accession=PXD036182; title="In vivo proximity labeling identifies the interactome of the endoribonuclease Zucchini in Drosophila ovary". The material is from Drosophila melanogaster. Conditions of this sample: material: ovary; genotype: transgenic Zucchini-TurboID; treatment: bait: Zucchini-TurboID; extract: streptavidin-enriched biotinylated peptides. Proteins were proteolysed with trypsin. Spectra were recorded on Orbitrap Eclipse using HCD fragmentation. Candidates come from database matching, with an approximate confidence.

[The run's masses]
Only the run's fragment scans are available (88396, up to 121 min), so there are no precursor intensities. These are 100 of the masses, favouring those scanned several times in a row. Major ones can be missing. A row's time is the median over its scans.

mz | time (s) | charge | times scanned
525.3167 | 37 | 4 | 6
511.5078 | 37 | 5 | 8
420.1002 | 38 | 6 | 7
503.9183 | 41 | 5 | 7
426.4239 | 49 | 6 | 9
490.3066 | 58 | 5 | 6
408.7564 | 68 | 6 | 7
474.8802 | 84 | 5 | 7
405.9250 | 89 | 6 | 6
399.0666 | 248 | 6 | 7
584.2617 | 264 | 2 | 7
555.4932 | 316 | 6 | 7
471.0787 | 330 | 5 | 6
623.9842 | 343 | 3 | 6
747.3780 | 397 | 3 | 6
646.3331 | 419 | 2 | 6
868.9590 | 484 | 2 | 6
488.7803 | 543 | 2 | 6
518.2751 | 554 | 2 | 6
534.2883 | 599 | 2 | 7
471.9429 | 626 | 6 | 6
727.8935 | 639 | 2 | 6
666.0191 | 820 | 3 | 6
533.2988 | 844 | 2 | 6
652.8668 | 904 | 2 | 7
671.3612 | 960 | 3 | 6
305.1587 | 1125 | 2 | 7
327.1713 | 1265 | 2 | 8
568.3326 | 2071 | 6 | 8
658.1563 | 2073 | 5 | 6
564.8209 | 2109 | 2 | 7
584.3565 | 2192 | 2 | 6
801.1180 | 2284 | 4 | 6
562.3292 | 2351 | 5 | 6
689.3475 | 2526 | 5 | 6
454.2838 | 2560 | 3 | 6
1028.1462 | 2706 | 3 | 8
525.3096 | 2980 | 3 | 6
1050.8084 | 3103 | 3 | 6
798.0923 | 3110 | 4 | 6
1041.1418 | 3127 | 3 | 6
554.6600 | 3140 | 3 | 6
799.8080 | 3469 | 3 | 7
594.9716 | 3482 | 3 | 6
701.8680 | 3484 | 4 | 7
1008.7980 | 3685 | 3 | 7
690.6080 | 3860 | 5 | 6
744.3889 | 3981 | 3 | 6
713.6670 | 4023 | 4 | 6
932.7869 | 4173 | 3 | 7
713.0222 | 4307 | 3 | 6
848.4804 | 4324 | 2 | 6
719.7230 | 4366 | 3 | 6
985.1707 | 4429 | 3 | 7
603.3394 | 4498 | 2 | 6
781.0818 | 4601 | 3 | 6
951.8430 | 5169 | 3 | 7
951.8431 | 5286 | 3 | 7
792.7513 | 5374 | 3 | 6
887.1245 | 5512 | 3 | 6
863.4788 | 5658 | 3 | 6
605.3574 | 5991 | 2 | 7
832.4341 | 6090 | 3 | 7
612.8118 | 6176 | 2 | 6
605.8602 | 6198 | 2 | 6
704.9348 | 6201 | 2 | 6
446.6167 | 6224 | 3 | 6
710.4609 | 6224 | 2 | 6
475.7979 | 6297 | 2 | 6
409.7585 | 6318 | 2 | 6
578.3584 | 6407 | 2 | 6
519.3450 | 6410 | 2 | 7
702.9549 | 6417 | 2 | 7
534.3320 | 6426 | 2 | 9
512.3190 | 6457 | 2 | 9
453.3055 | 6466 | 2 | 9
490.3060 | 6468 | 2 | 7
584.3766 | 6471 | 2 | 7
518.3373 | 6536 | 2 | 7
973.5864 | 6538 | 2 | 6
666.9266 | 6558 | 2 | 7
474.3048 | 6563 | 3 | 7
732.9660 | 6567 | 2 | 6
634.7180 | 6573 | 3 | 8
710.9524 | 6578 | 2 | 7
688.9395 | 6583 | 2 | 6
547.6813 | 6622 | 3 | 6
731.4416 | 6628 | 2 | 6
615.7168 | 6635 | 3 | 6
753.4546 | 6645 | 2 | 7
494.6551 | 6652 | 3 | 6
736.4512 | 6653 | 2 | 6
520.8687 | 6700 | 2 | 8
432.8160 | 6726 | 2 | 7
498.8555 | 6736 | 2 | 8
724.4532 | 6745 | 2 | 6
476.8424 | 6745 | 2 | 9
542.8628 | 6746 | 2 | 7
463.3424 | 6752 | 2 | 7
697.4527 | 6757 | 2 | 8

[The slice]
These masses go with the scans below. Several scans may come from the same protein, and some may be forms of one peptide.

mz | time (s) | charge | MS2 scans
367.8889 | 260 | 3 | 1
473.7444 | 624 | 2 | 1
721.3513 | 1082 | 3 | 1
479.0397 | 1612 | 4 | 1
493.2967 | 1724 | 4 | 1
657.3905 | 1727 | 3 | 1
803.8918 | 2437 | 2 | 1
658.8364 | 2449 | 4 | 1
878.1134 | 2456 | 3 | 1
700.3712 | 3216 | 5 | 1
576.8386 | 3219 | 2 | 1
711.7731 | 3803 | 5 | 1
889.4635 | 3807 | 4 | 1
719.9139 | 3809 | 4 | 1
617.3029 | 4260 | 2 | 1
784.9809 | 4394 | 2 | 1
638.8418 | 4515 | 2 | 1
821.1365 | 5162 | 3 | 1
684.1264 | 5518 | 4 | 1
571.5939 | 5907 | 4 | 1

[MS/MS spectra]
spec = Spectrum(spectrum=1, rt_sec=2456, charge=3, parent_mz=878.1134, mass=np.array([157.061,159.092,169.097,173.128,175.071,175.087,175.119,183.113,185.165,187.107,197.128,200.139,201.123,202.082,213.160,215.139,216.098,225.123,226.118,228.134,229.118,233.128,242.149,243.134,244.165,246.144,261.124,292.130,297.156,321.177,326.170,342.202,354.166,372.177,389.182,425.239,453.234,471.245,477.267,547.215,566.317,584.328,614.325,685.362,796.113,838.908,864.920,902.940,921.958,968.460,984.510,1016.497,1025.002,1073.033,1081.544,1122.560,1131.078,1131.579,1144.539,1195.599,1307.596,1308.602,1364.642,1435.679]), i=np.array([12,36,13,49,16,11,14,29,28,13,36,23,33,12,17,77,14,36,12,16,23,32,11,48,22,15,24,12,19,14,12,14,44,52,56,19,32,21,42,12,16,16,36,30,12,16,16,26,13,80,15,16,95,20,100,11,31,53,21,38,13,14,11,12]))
Peak annotations: 321.18 -> y3 +SSK; 477.27 -> y5 +GV; 614.33 -> y6 +H; 685.36 -> y7 +A; 984.51 -> y10 +GEI; 1144.54 -> y11 +C(+57.02); 1307.60 -> y12 +Y; 838.91 -> y15^2 +NRV; 902.94 -> y16^2 +Q; 968.46 -> y17^2 +M; 1025.00 -> y18^2 +L; 1081.54 -> y19^2 +L; 1131.08 -> y20^2 +V; 1195.60 -> y21^2 +E; 243.13 -> b2 +EL; 372.18 -> b3 +E; 471.25 -> b4 +V; 584.33 -> b5 +L; 1016.50 -> y18-NH3^2; 1073.03 -> y19-NH3^2; 1122.56 -> y20-NH3^2; 225.12 -> b2-H2O; 354.17 -> b3-H2O; 453.23 -> b4-H2O; 566.32 -> b5-H2O; 215.14 -> a2; 157.06 -> int(SS-H2O); 169.10 -> int(VS-H2O); 175.07 -> int(SS); 185.17 -> int(VL-CO); 187.11 -> int(VS); 201.12 -> int(EV-CO); 213.16 -> int(VL); 229.12 -> int(EV); 342.20 -> int(LEV); 1131.58 -> y20^2 M+1; 1308.60 -> y12 M+1
Peptide: ELEVLLMQNRVYC(+57.02)GEIAHGVSSK (confident, 99%)
Protein: Large ribosomal subunit protein eL32 (RpL32, P04359)

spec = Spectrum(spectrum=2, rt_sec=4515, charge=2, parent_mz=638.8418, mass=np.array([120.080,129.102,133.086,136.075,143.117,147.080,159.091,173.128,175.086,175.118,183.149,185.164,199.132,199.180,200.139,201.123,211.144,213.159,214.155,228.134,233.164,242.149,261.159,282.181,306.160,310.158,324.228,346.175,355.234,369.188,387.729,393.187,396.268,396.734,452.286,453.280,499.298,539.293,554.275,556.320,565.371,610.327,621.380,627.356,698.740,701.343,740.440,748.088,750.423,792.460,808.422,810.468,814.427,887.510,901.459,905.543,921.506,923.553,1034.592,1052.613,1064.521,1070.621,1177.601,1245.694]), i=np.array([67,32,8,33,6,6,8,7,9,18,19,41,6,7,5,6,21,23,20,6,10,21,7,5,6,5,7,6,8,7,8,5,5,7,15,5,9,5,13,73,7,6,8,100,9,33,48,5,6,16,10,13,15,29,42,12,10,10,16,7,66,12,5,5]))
Peak annotations: 175.12 -> y1 +R; 554.28 -> y4 +TMF; 701.34 -> y5 +F; 814.43 -> y6 +L; 901.46 -> y7 +S; 1064.52 -> y8 +Y; 1177.60 -> y9 +L; 213.16 -> b2 +VL; 185.16 -> a2; 120.08 -> imm(F); 136.08 -> imm(Y)
Peptide: VLYSLFTMFR (confident, 99%)
Protein: GH23568p (parvin, Q9VWD0)

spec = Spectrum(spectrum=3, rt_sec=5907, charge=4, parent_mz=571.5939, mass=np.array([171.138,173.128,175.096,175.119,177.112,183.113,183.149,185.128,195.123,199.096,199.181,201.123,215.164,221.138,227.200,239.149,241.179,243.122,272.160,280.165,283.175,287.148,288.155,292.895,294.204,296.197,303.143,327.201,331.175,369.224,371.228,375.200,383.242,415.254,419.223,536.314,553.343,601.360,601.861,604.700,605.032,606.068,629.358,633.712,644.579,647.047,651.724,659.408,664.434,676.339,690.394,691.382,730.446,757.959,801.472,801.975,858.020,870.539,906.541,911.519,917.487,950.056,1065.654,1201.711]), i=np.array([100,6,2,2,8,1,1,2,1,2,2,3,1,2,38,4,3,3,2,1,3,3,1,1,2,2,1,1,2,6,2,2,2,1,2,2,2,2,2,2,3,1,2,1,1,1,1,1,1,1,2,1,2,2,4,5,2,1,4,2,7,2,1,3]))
Peak annotations: 175.12 -> y1 +R; 369.22 -> y3 +PP; 1201.71 -> y10; 601.36 -> y10^2; 757.96 -> y13^2 +SLI; 801.47 -> y14^2 +S; 858.02 -> y15^2 +L; 906.54 -> y16^2 +P; 604.70 -> y16^3; 950.06 -> y17^2 +S; 633.71 -> y17^3; 201.12 -> b2 +LS; 183.11 -> b2-H2O; 296.20 -> b3-H2O; 173.13 -> a2; 601.86 -> y10^2 M+1; 605.03 -> y16^3 M+1; 801.98 -> y14^2 M+1
Peptide: LSIASPLSSLIHVLQNLKPPR (probable, 90%)
Protein: Stretchin-Mlck, isoform U (Strn-Mlck, A0A0B4KG35)

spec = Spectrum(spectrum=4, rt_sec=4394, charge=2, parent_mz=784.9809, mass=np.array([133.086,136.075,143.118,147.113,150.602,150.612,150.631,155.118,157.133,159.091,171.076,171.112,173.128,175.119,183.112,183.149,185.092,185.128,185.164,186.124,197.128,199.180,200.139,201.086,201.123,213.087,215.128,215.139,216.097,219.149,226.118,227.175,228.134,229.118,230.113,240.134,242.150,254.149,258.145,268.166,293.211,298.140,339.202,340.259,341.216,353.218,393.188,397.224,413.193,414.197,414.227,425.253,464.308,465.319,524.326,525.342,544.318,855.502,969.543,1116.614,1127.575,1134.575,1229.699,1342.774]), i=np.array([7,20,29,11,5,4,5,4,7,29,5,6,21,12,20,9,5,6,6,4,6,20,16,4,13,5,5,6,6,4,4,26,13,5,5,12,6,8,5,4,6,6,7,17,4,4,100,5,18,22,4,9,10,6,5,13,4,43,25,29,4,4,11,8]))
Peak annotations: 175.12 -> y1 +R; 544.32 -> y4 +LQQ; 855.50 -> y7 +PTL; 969.54 -> y8 +N; 1116.61 -> y9 +F; 1229.70 -> y10 +L; 1342.77 -> y11 +L; 227.18 -> b2 +LI; 340.26 -> b3 +L; 199.18 -> a2
Peptide: LILLFNPTLLQQR (confident, 99%)
Protein: Nuclear hormone receptor HR78 (Hr78, Q24142)

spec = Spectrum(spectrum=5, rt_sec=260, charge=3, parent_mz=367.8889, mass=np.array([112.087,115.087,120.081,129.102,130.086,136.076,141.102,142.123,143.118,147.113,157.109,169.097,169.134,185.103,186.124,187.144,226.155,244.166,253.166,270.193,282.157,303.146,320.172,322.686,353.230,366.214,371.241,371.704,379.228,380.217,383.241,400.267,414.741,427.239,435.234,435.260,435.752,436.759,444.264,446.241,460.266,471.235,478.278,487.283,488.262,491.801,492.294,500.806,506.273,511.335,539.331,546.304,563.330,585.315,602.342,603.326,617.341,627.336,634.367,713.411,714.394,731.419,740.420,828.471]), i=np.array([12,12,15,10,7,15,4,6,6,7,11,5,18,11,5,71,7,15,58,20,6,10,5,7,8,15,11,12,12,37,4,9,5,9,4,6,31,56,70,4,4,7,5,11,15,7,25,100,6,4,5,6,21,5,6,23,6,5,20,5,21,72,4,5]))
Peak annotations: 147.11 -> y1 +K; 244.17 -> y2 +P; 400.27 -> y3 +R; 563.33 -> y4 +Y; 634.37 -> y5 +A; 731.42 -> y6 +P; 366.21 -> y6^2; 444.26 -> y7^2 +R; 500.81 -> y8^2 +I; 371.24 -> b3 +TIR; 186.12 -> b3^2; 539.33 -> b5 +PA; 478.28 -> b8^2 +YRP; 129.10 -> y1-H2O; 130.09 -> y1-NH3; 226.16 -> y2-H2O; 383.24 -> y3-NH3; 546.30 -> y4-NH3; 617.34 -> y5-NH3; 714.39 -> y6-NH3; 435.75 -> y7-NH3^2; 492.29 -> y8-NH3^2; 353.23 -> b3-H2O; 187.14 -> a2; 511.34 -> a5; 141.10 -> int(PA-CO); 169.10 -> int(PA); 270.19 -> int(IR); 320.17 -> int(YR); 488.26 -> int(RPAY); 585.32 -> int(PAYRP); 112.09 -> imm(R-NH3); 136.08 -> imm(Y)
Peptide: TIRPAYRPK (confident, 99%)
Protein: Large ribosomal subunit protein eL32 (RpL32, P04359)

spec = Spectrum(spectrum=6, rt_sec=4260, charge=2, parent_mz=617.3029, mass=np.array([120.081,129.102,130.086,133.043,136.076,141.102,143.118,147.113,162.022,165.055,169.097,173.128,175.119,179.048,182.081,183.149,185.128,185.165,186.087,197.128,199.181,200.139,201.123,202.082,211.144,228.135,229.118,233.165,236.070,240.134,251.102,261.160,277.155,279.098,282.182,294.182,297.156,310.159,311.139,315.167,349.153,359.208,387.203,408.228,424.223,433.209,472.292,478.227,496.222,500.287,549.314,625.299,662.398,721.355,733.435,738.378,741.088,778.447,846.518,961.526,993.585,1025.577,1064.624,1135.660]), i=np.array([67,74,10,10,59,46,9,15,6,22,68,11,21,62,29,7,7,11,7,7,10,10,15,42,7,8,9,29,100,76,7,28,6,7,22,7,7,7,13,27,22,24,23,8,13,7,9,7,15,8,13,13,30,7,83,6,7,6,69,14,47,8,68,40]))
Peak annotations: 179.05 -> y1 +C(+57.02); 236.07 -> y2 +G; 349.15 -> y3 +L; 496.22 -> y4 +F; 202.08 -> b2 +SN; 315.17 -> b3 +I; 478.23 -> b4 +Y; 625.30 -> b5 +F; 738.38 -> b6 +I; 297.16 -> b3-H2O; 721.36 -> b6-NH3; 408.23 -> int(FIF); 424.22 -> int(IYF); 120.08 -> imm(F); 133.04 -> imm(C(cam)); 136.08 -> imm(Y)
Peptide: SNIYFIFLGC(+57.02) (confident, 99%)
Protein: Kazal-like domain-containing protein (Dmel\CG15721, Q9VYH8)

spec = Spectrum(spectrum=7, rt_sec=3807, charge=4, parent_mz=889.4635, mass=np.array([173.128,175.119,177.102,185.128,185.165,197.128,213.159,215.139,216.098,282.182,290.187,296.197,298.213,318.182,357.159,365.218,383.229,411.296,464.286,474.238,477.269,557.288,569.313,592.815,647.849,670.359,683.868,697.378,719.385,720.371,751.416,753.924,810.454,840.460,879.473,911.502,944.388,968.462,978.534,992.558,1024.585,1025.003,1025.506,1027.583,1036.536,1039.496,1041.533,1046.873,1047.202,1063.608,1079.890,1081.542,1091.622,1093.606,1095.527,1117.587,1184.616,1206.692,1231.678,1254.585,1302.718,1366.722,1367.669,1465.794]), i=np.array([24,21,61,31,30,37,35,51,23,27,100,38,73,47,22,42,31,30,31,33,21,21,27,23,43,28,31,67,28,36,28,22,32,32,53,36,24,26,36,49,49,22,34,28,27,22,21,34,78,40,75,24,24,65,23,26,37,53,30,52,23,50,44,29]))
Peak annotations: 477.27 -> y5; 968.46 -> y17^2; 1025.00 -> y18^2 +L; 1081.54 -> y19^2 +L; 1046.87 -> y27^3; 1079.89 -> y28^3 +V; 1117.59 -> y29^3 +L; 318.18 -> b2 +(+57.02)-FL; 647.85 -> b10^2; 697.38 -> b11^2 +V; 753.92 -> b12^2 +L; 177.10 -> a1; 290.19 -> a2; 1025.51 -> y18^2 M+1; 1047.20 -> y27^3 M+1
Peptide: (+57.02)-FLVHNVRELEVLLMQNRVYC(+57.02)GEIAHGVSSK (unlikely, 35%)
Protein: Large ribosomal subunit protein eL32 (RpL32, P04359), if the peptide is right

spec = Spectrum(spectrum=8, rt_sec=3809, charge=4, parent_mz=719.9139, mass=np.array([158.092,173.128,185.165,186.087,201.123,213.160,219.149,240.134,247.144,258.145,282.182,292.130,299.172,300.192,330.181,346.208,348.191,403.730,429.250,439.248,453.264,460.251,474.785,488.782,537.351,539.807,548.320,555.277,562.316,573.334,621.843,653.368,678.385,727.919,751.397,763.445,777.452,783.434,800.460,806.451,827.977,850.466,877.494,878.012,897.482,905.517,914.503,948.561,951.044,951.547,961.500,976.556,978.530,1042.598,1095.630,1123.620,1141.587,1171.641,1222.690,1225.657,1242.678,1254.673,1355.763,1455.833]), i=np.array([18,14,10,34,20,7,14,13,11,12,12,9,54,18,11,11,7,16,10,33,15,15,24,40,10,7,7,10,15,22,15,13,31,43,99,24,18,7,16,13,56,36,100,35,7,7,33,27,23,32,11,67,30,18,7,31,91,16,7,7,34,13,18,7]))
Peak annotations: 346.21 -> y3 +AQK; 460.25 -> y4 +N; 573.33 -> y5 +L; 800.46 -> y8 +AGV; 914.50 -> y9 +N; 1042.60 -> y10 +K; 1171.64 -> y11 +E; 1242.68 -> y12 +A; 621.84 -> y12^2; 1355.76 -> y13 +I; 678.39 -> y13^2; 727.92 -> y14^2 +V; 777.45 -> y15^2 +V; 827.98 -> y16^2 +T; 951.04 -> y18^2 +FV; 537.35 -> b5; 763.45 -> b7 +PE; 877.49 -> b8 +N; 439.25 -> b8^2; 976.56 -> b9 +V; 488.78 -> b9^2; 1123.62 -> b10 +F; 562.32 -> b10^2; 1222.69 -> b11 +V; 258.15 -> y2-NH3; 783.43 -> y8-NH3; 897.48 -> y9-NH3; 1225.66 -> y12-NH3; 653.37 -> b12-H2O^2; 948.56 -> a9; 1095.63 -> a10; 158.09 -> int(NA-CO); 173.13 -> int(VT-CO); 185.17 -> int(VI-CO); 186.09 -> int(NA); 201.12 -> int(VT); 213.16 -> int(VI); 219.15 -> int(VF-CO); 247.14 -> int(VF); 282.18 -> int(VTV-H2O); 299.17 -> int(LNA); 300.19 -> int(VTV); 330.18 -> int(FVT-H2O); 348.19 -> int(FVT); 951.55 -> y18^2 M+1
Peptide: APVRLPENVFVTVVIAEKNAGVLNAQK (confident, 99%)
Protein: GH23568p (parvin, Q9VWD0)

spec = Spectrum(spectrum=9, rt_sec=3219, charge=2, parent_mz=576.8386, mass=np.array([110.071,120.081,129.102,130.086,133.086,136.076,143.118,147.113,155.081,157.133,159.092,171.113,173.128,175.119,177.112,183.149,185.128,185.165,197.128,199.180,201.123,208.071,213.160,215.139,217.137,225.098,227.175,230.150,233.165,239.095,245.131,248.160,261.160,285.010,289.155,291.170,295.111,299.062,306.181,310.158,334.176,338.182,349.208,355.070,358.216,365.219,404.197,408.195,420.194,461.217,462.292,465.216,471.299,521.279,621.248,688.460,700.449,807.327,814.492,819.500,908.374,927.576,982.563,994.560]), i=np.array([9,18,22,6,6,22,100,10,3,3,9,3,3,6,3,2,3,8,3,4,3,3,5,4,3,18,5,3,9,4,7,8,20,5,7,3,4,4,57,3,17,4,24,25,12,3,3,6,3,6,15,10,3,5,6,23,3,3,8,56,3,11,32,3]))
Peak annotations: 147.11 -> y1 +K; 248.16 -> y2 +T; 349.21 -> y3 +T; 462.29 -> y4 +I; 688.46 -> y6 +LL; 819.50 -> y7 +M; 982.56 -> y8 +Y; 171.11 -> b1 +(+57.02)-L; 334.18 -> b2 +Y; 465.22 -> b3 +M; 129.10 -> y1-H2O; 130.09 -> y1-NH3; 230.15 -> y2-H2O; 143.12 -> a1; 306.18 -> a2; 197.13 -> int(IT-H2O); 199.18 -> int(LL-CO); 215.14 -> int(IT); 217.14 -> int(ML-CO); 227.18 -> int(LL); 245.13 -> int(ML); 295.11 -> int(YM); 358.22 -> int(MLL); 408.20 -> int(YML); 471.30 -> int(MLLI); 521.28 -> int(YMLL); 136.08 -> imm(Y)
Peptide: (+57.02)-LYMLLITTK (probable, 85%)
Protein: Coatomer subunit delta (deltaCOP, Q9W555)

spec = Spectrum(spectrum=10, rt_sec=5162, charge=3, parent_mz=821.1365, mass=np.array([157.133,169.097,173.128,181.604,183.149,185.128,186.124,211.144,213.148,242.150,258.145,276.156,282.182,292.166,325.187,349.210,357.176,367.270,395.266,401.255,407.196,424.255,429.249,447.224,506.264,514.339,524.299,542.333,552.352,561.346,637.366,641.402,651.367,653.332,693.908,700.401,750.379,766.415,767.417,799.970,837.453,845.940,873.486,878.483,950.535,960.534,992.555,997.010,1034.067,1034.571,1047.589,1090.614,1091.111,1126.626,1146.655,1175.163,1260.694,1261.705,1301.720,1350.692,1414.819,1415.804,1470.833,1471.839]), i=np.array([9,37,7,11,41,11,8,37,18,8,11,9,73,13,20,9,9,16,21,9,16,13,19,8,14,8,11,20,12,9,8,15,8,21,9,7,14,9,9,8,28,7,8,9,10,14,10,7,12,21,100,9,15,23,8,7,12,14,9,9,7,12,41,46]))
Peak annotations: 276.16 -> y2 +EK; 407.20 -> y3 +M; 506.26 -> y4 +V; 653.33 -> y5 +F; 766.42 -> y6 +I; 837.45 -> y7 +A; 950.54 -> y8 +I; 1047.59 -> y9 +P; 524.30 -> y9^2; 1146.66 -> y10 +V; 1260.69 -> y11 +N; 1470.83 -> y13 +PL; 799.97 -> y14^2 +K; 960.53 -> y17^2 +SAY; 1034.07 -> y18^2 +F; 1090.61 -> y19^2 +L; 211.14 -> b2 +IP; 282.18 -> b3 +A; 395.27 -> b4 +L; 542.33 -> b5 +F; 700.40 -> b7 +SA; 1414.82 -> b13; 258.15 -> y2-H2O; 183.15 -> a2; 367.27 -> a4; 514.34 -> a5; 157.13 -> int(AL-CO); 169.10 -> int(PA); 185.13 -> int(AL); 292.17 -> int(YK); 325.19 -> int(PLN); 424.26 -> int(PLNV); 429.25 -> int(PALF); 641.40 -> int(PIAIFV); 1034.57 -> y18^2 M+1; 1091.11 -> y19^2 M+1; 1261.71 -> y11 M+1; 1471.84 -> y13 M+1
Peptide: IPALFSAYKPLNVPIAIFVMEK (confident, 99%)
Protein: Protein Obscurin (Obsc, A8DYP0)

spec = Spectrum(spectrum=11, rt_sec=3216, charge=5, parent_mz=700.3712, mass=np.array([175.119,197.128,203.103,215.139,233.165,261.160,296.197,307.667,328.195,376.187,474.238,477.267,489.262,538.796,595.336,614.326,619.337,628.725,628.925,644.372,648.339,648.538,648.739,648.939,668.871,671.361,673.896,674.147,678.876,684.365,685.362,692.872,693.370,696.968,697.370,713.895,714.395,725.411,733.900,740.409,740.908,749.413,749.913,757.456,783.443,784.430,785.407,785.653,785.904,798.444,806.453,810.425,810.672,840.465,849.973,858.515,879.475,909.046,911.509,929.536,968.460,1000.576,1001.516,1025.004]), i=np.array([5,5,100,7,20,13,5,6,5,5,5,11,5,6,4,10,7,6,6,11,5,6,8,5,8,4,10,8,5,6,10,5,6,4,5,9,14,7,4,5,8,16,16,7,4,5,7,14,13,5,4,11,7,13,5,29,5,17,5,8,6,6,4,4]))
Against scan 1, this peptide measures about 865.50 Da heavier. Recurring here: that scan's y5, y6, y7, y17^2 and y18^2.
Peak annotations: 477.27 -> y5; 614.33 -> y6 +H; 307.67 -> y6^2; 685.36 -> y7 +A; 798.44 -> y8 +I; 968.46 -> y17^2; 1025.00 -> y18^2 +L; 648.34 -> y28^5; 261.16 -> b2 +FL; 619.34 -> b10^2; 668.87 -> b11^2 +V; 725.41 -> b12^2 +L; 911.51 -> b15^2 +LMQ; 693.37 -> b6-NH3; 233.17 -> a2; 696.97 -> parent-NH3^5; 648.54 -> y28^5 M+1; 648.74 -> y28^5 M+2; 648.94 -> y28^5 M+3
Peptide: FLVHNVRELEVLLMQNRVYC(+57.02)GEIAHGVSSK (probable, 90%)
Protein: Large ribosomal subunit protein eL32 (RpL32, P04359)

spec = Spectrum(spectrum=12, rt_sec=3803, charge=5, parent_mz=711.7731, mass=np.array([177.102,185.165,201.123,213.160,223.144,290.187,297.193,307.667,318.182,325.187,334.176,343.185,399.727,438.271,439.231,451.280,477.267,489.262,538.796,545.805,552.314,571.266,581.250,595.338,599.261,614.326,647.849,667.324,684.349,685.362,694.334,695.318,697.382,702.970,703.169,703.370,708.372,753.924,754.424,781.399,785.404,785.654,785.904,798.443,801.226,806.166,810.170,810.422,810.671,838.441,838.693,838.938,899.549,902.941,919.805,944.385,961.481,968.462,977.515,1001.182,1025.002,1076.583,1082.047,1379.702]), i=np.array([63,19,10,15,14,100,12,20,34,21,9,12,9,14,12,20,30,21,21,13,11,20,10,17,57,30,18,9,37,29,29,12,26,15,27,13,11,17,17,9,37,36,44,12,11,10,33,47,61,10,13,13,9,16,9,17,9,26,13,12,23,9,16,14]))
Peak annotations: 477.27 -> y5; 614.33 -> y6 +H; 307.67 -> y6^2; 685.36 -> y7 +A; 343.19 -> y7^2; 798.44 -> y8 +I; 399.73 -> y8^2; 902.94 -> y16^2; 968.46 -> y17^2 +M; 1025.00 -> y18^2 +L; 1001.18 -> y26^3; 318.18 -> b2 +(+57.02)-FL; 647.85 -> b10^2; 697.38 -> b11^2 +V; 753.92 -> b12^2 +L; 919.81 -> b22^3; 334.18 -> y7-H2O^2; 177.10 -> a1; 290.19 -> a2; 708.37 -> parent-NH3^5; 754.42 -> b12^2 M+1
Peptide: (+57.02)-FLVHNVRELEVLLMQNRVYC(+57.02)GEIAHGVSSK (unlikely, 35%)
Protein: Large ribosomal subunit protein eL32 (RpL32, P04359), if the peptide is right

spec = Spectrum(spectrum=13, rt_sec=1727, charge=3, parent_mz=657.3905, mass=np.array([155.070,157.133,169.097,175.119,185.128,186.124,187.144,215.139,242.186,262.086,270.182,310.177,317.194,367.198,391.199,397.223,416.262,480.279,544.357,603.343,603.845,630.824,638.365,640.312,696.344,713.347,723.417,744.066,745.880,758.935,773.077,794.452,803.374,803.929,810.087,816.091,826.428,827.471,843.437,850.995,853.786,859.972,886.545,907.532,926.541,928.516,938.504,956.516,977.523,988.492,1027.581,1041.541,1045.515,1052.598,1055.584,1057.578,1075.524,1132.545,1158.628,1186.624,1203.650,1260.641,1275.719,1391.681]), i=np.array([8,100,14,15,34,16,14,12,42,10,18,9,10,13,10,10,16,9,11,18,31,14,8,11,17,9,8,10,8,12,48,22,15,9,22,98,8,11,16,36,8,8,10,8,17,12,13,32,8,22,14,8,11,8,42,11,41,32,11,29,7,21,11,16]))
Peak annotations: 175.12 -> y1 +R; 886.55 -> y8; 1275.72 -> y11 +C(+57.02)TK; 638.37 -> y11^2; 723.42 -> y13^2 +AV; 758.94 -> y14^2 +A; 794.45 -> y15^2 +A; 851.00 -> y16^2 +I; 907.53 -> y17^2 +L; 270.18 -> b2 +(+57.02)-VL; 956.52 -> b9; 938.50 -> b9-H2O; 242.19 -> a2
Peptide: (+57.02)-VLIAAAVC(+57.02)TKNGKVILSR (likely, 70%)
Protein: Coatomer subunit delta (deltaCOP, Q9W555), if the peptide is right

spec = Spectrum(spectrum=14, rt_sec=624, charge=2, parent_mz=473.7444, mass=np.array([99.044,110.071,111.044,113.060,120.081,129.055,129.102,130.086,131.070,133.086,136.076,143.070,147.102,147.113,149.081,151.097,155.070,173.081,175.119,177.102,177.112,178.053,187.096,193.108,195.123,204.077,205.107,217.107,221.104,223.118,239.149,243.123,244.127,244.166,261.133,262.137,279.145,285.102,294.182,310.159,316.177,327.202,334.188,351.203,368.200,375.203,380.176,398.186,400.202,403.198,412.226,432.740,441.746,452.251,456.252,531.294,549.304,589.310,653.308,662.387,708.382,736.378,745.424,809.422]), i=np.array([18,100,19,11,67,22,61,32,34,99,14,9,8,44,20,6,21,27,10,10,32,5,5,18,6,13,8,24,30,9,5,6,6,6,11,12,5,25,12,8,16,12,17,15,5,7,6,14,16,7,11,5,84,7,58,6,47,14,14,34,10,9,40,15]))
Peak annotations: 147.11 -> y1 +K; 294.18 -> y2 +F; 351.20 -> y3 +G; 452.25 -> y4 +T; 549.30 -> y5 +P; 662.39 -> y6 +L; 809.42 -> y7 +M(+15.99); 285.10 -> b2 +HM(+15.99); 398.19 -> b3 +L; 653.31 -> b6 +PTG; 129.10 -> y1-H2O; 130.09 -> y1-NH3; 531.29 -> y5-H2O; 745.42 -> y7-CH4SO; 221.10 -> b2-CH4SO; 334.19 -> b3-CH4SO; 380.18 -> b3-H2O; 589.31 -> b6-CH4SO; 736.38 -> b7-CH4SO; 441.75 -> parent-CH4SO^2; 403.20 -> int(PTGF); 110.07 -> imm(H); 120.08 -> imm(F)
Peptide: HM(+15.99)LPTGFK (confident, 99%)
Protein: Large ribosomal subunit protein eL32 (RpL32, P04359)

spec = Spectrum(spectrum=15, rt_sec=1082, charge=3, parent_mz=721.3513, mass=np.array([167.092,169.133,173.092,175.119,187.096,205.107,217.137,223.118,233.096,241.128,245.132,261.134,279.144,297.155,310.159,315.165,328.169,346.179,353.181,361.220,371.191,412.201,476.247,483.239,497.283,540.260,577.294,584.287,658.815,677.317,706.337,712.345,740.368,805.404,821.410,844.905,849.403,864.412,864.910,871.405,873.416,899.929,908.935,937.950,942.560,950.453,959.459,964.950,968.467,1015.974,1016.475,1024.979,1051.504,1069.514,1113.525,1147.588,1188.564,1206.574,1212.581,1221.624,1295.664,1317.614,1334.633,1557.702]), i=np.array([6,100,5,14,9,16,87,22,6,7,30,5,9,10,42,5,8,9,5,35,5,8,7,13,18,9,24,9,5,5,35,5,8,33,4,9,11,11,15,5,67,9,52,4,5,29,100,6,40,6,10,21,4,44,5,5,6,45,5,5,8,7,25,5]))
Peak annotations: 175.12 -> y1 +R; 361.22 -> y3 +SV; 476.25 -> y4 +D; 577.29 -> y5 +T; 706.34 -> y6 +E; 805.40 -> y7 +V; 968.47 -> y8 +Y; 1069.51 -> y9 +T; 1206.57 -> y10 +H; 1334.63 -> y11 +Q; 844.91 -> y12^2 +K(+226.08); 873.42 -> y13^2 +G; 908.94 -> y14^2 +A; 959.46 -> y15^2 +T; 1024.98 -> y16^2 +M; 245.13 -> b2 +LM; 346.18 -> b3 +T; 950.45 -> y8-H2O; 1051.50 -> y9-H2O; 1188.56 -> y10-H2O; 1317.61 -> y11-NH3; 658.82 -> y11-H2O^2; 864.41 -> y13-H2O^2; 864.91 -> y13-NH3^2; 899.93 -> y14-H2O^2; 1015.97 -> y16-H2O^2; 1016.48 -> y16-NH3^2; 328.17 -> b3-H2O; 217.14 -> a2; 173.09 -> int(TA); 233.10 -> int(MT); 412.20 -> int(GK(+226.08)); 483.24 -> int(K(+226.08)Q); 540.26 -> int(GK(+226.08)Q); 584.29 -> int(TAGK(+226.08)); 677.32 -> int(GK(+226.08)QH)
Peptide: LMTAGK(+226.08)QHTYVETDSVR (probable, 90%)
Protein: Coatomer subunit delta (deltaCOP, Q9W555)

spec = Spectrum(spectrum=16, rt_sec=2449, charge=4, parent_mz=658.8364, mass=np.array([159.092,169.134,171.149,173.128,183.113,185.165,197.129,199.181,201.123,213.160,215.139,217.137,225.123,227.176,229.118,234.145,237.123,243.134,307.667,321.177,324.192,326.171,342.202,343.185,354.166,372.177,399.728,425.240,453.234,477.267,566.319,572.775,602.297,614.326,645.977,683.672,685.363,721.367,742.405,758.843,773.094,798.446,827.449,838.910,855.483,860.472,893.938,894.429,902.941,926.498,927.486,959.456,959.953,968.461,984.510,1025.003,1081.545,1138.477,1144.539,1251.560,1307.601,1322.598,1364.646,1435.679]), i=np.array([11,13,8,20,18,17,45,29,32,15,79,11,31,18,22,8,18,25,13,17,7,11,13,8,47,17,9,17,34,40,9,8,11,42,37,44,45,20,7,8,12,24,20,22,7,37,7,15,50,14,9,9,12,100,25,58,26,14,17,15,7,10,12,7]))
The same neutral mass as scan 1, at another charge and at about the same time. The peaks in common include that scan's y10, y11, y12, y15^2, y16^2, y17^2, y18^2 and y19^2.
Peak annotations: 234.15 -> y2 +SK; 321.18 -> y3 +S; 477.27 -> y5 +GV; 614.33 -> y6 +H; 307.67 -> y6^2; 685.36 -> y7 +A; 343.19 -> y7^2; 798.45 -> y8 +I; 399.73 -> y8^2; 927.49 -> y9 +E; 984.51 -> y10 +G; 1144.54 -> y11 +C(+57.02); 572.78 -> y11^2; 1307.60 -> y12 +Y; 838.91 -> y15^2 +NRV; 902.94 -> y16^2 +Q; 602.30 -> y16^3; 968.46 -> y17^2 +M; 645.98 -> y17^3; 1025.00 -> y18^2 +L; 683.67 -> y18^3; 1081.55 -> y19^2 +L; 721.37 -> y19^3; 243.13 -> b2 +EL; 372.18 -> b3 +E; 893.94 -> y16-H2O^2; 894.43 -> y16-NH3^2; 959.46 -> y17-H2O^2; 959.95 -> y17-NH3^2; 225.12 -> b2-H2O; 354.17 -> b3-H2O; 453.23 -> b4-H2O; 566.32 -> b5-H2O; 215.14 -> a2; 185.17 -> int(VL-CO); 199.18 -> int(LL-CO); 201.12 -> int(EV-CO); 213.16 -> int(VL); 227.18 -> int(LL); 229.12 -> int(EV); 324.19 -> int(LEV-H2O); 342.20 -> int(LEV)
Peptide: ELEVLLMQNRVYC(+57.02)GEIAHGVSSK (confident, 99%)
Protein: Large ribosomal subunit protein eL32 (RpL32, P04359)

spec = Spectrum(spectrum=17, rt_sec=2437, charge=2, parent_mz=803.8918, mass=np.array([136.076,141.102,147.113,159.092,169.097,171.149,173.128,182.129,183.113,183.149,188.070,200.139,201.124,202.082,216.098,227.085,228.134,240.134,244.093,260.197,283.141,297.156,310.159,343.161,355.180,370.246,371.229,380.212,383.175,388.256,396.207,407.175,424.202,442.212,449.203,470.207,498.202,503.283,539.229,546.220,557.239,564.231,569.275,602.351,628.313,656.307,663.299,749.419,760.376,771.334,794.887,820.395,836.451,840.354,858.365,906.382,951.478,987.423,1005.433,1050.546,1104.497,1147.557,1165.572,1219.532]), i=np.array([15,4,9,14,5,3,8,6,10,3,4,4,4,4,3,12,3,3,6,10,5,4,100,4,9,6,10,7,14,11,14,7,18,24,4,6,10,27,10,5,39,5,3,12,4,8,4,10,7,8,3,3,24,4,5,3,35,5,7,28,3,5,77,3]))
Peak annotations: 147.11 -> y1 +K; 260.20 -> y2 +L; 388.26 -> y3 +Q; 503.28 -> y4 +D; 602.35 -> y5 +V; 749.42 -> y6 +F; 836.45 -> y7 +S; 951.48 -> y8 +D; 1050.55 -> y9 +V; 1165.57 -> y10 +D; 760.38 -> y11^2 +K(+226.08); 442.21 -> b2 +SK(+226.08); 557.24 -> b3 +D; 656.31 -> b4 +V; 771.33 -> b5 +D; 858.37 -> b6 +S; 1005.43 -> b7 +F; 1104.50 -> b8 +V; 1219.53 -> b9 +D; 370.25 -> y3-H2O; 371.23 -> y3-NH3; 1147.56 -> y10-H2O; 424.20 -> b2-H2O; 539.23 -> b3-H2O; 840.35 -> b6-H2O; 987.42 -> b7-H2O; 628.31 -> a4; 794.89 -> parent-H2O^2; 216.10 -> int(DQ-CO); 244.09 -> int(DQ); 343.16 -> int(VDQ); 449.20 -> int(VDSF); 470.21 -> int(K(+226.08)D); 569.28 -> int(K(+226.08)DV)
Peptide: SK(+226.08)DVDSFVDQLK (probable, 90%)
Protein: Coatomer subunit delta (deltaCOP, Q9W555)

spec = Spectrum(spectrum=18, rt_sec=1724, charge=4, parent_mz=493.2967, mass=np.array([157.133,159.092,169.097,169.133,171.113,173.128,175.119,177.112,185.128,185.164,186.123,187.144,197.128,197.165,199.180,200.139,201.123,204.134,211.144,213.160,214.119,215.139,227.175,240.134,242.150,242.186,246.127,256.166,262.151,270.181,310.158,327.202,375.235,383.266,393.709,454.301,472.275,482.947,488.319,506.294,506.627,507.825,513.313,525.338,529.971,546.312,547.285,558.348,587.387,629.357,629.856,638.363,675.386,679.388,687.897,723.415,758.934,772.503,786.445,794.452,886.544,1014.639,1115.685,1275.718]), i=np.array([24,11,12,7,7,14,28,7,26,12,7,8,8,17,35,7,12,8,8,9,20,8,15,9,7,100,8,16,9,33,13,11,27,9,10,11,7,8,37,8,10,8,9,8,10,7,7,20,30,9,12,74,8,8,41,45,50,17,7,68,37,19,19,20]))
Peak annotations: 175.12 -> y1 +R; 262.15 -> y2 +S; 375.24 -> y3 +L; 488.32 -> y4 +I; 587.39 -> y5 +V; 772.50 -> y7 +GK; 886.54 -> y8 +N; 1014.64 -> y9 +K; 507.83 -> y9^2; 1115.69 -> y10 +T; 558.35 -> y10^2; 1275.72 -> y11 +C(+57.02); 638.36 -> y11^2; 687.90 -> y12^2 +V; 723.42 -> y13^2 +A; 758.93 -> y14^2 +A; 506.29 -> y14^3; 794.45 -> y15^2 +A; 529.97 -> y15^3; 270.18 -> b2 +(+57.02)-VL; 383.27 -> b3 +I; 454.30 -> b4 +A; 525.34 -> b5 +A; 629.36 -> y11-H2O^2; 629.86 -> y11-NH3^2; 679.39 -> y12-NH3^2; 242.19 -> a2; 157.13 -> int(IA-CO); 171.11 -> int(AV); 173.13 -> int(LS-CO); 185.13 -> int(IA); 185.16 -> int(VI-CO); 186.12 -> int(GK); 199.18 -> int(LI-CO); 201.12 -> int(LS); 213.16 -> int(VI); 214.12 -> int(AAA); 227.18 -> int(LI); 242.15 -> int(AAV); 256.17 -> int(IAA); 327.20 -> int(IAAA); 506.63 -> y14^3 M+1
Peptide: (+57.02)-VLIAAAVC(+57.02)TKNGKVILSR (possible, 55%)
Protein: Coatomer subunit delta (deltaCOP, Q9W555), if the peptide is right

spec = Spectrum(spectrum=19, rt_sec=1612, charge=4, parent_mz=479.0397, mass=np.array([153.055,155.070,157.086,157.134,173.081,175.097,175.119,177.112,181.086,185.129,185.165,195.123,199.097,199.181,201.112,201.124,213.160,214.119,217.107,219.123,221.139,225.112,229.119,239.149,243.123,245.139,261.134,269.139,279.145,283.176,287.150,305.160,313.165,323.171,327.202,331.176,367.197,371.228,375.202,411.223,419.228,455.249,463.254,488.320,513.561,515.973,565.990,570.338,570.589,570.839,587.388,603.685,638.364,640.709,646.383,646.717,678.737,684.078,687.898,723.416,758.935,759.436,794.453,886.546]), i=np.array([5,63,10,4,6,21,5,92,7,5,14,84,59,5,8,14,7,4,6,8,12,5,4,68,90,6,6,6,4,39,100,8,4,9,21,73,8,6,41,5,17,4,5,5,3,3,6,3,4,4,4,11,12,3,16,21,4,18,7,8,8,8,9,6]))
Peak annotations: 175.12 -> y1 +R; 488.32 -> y4 +ILS; 587.39 -> y5 +V; 886.55 -> y8 +NGK; 638.36 -> y11^2 +C(+57.02)TK; 687.90 -> y12^2 +V; 723.42 -> y13^2 +A; 758.94 -> y14^2 +A; 794.45 -> y15^2 +A; 213.16 -> b2 +VL; 185.17 -> a2; 759.44 -> y14^2 M+1
Peptide: VLIAAAVC(+57.02)TKNGKVILSR (probable, 90%)
Protein: Coatomer subunit delta (deltaCOP, Q9W555)

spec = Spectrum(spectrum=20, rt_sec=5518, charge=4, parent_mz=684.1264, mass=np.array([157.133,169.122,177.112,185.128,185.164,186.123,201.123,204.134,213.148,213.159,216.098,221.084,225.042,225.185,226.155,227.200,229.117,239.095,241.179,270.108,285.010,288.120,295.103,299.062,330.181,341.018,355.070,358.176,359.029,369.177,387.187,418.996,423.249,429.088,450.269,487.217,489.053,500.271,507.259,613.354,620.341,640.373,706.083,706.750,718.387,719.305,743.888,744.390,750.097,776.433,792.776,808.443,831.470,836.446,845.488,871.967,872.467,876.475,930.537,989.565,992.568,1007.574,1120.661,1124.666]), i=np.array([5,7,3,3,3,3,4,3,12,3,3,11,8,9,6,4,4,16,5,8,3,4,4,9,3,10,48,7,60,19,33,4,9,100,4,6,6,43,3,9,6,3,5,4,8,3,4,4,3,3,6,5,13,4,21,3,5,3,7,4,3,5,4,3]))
Peak annotations: 204.13 -> y2 +GK; 507.26 -> y5 +MTA; 620.34 -> y6 +L; 845.49 -> y8 +PK; 423.25 -> y8^2; 706.08 -> y20^3; 792.78 -> y22^3 +EM; 358.18 -> b3 +(-17.03)-QFV; 487.22 -> b4 +E; 719.31 -> b6 +MT; 743.89 -> b13^2; 186.12 -> y2-H2O; 330.18 -> a3; 744.39 -> b13^2 M+1
Peptide: (-17.03)-QFVEMTKARIEGLLAAFPKLMTAGK (probable, 90%)
Protein: Coatomer subunit delta (deltaCOP, Q9W555)

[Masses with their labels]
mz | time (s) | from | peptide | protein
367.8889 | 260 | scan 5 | TIRPAYRPK | RpL32
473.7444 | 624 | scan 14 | HM(+15.99)LPTGFK | RpL32
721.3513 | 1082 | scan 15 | LMTAGK(+226.08)QHTYVETDSVR | deltaCOP
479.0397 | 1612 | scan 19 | VLIAAAVC(+57.02)TKNGKVILSR | deltaCOP
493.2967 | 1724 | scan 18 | (+57.02)-VLIAAAVC(+57.02)TKNGKVILSR (uncertain) | deltaCOP, if the peptide is right
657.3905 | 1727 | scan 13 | (+57.02)-VLIAAAVC(+57.02)TKNGKVILSR (uncertain) | deltaCOP, if the peptide is right
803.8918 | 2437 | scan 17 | SK(+226.08)DVDSFVDQLK | deltaCOP
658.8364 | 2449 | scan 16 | ELEVLLMQNRVYC(+57.02)GEIAHGVSSK | RpL32
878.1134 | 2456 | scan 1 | ELEVLLMQNRVYC(+57.02)GEIAHGVSSK | RpL32
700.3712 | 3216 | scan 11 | FLVHNVRELEVLLMQNRVYC(+57.02)GEIAHGVSSK | RpL32
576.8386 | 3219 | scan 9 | (+57.02)-LYMLLITTK | deltaCOP
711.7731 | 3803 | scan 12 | (+57.02)-FLVHNVRELEVLLMQNRVYC(+57.02)GEIAHGVSSK (only a guess) | RpL32, if the peptide is right
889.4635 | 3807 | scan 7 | (+57.02)-FLVHNVRELEVLLMQNRVYC(+57.02)GEIAHGVSSK (only a guess) | RpL32, if the peptide is right
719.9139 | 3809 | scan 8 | APVRLPENVFVTVVIAEKNAGVLNAQK | parvin
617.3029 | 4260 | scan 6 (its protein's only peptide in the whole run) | SNIYFIFLGC(+57.02) | Kazal-like domain-containing protein (Q9VYH8) (rests on one peptide)
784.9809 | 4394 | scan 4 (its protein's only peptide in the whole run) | LILLFNPTLLQQR | Hr78 (rests on one peptide)
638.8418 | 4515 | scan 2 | VLYSLFTMFR | parvin
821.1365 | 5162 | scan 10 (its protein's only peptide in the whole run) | IPALFSAYKPLNVPIAIFVMEK | Obsc (rests on one peptide)
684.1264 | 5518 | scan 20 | (-17.03)-QFVEMTKARIEGLLAAFPKLMTAGK | deltaCOP
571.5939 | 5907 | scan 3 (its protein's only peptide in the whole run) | LSIASPLSSLIHVLQNLKPPR | Strn-Mlck (rests on one peptide)

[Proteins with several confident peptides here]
- Scans 1, 5, 11, 14 and 16: 4 peptides of Large ribosomal subunit protein eL32 (RpL32, P04359). These scans cover residues 2-10, 67-74 and 76-105 of its 134 residues. Scans 7 and 12 may belong here too.
- Scans 2 and 8: 2 peptides of GH23568p (parvin, Q9VWD0). These scans cover residues 198-224 and 355-364 of its 367 residues.
- Scans 9, 15, 17, 19 and 20: 5 peptides of Coatomer subunit delta (deltaCOP, Q9W555). These scans cover residues 2-55, 64-72 and 242-253 of its 532 residues. Scans 13 and 18 may belong here too.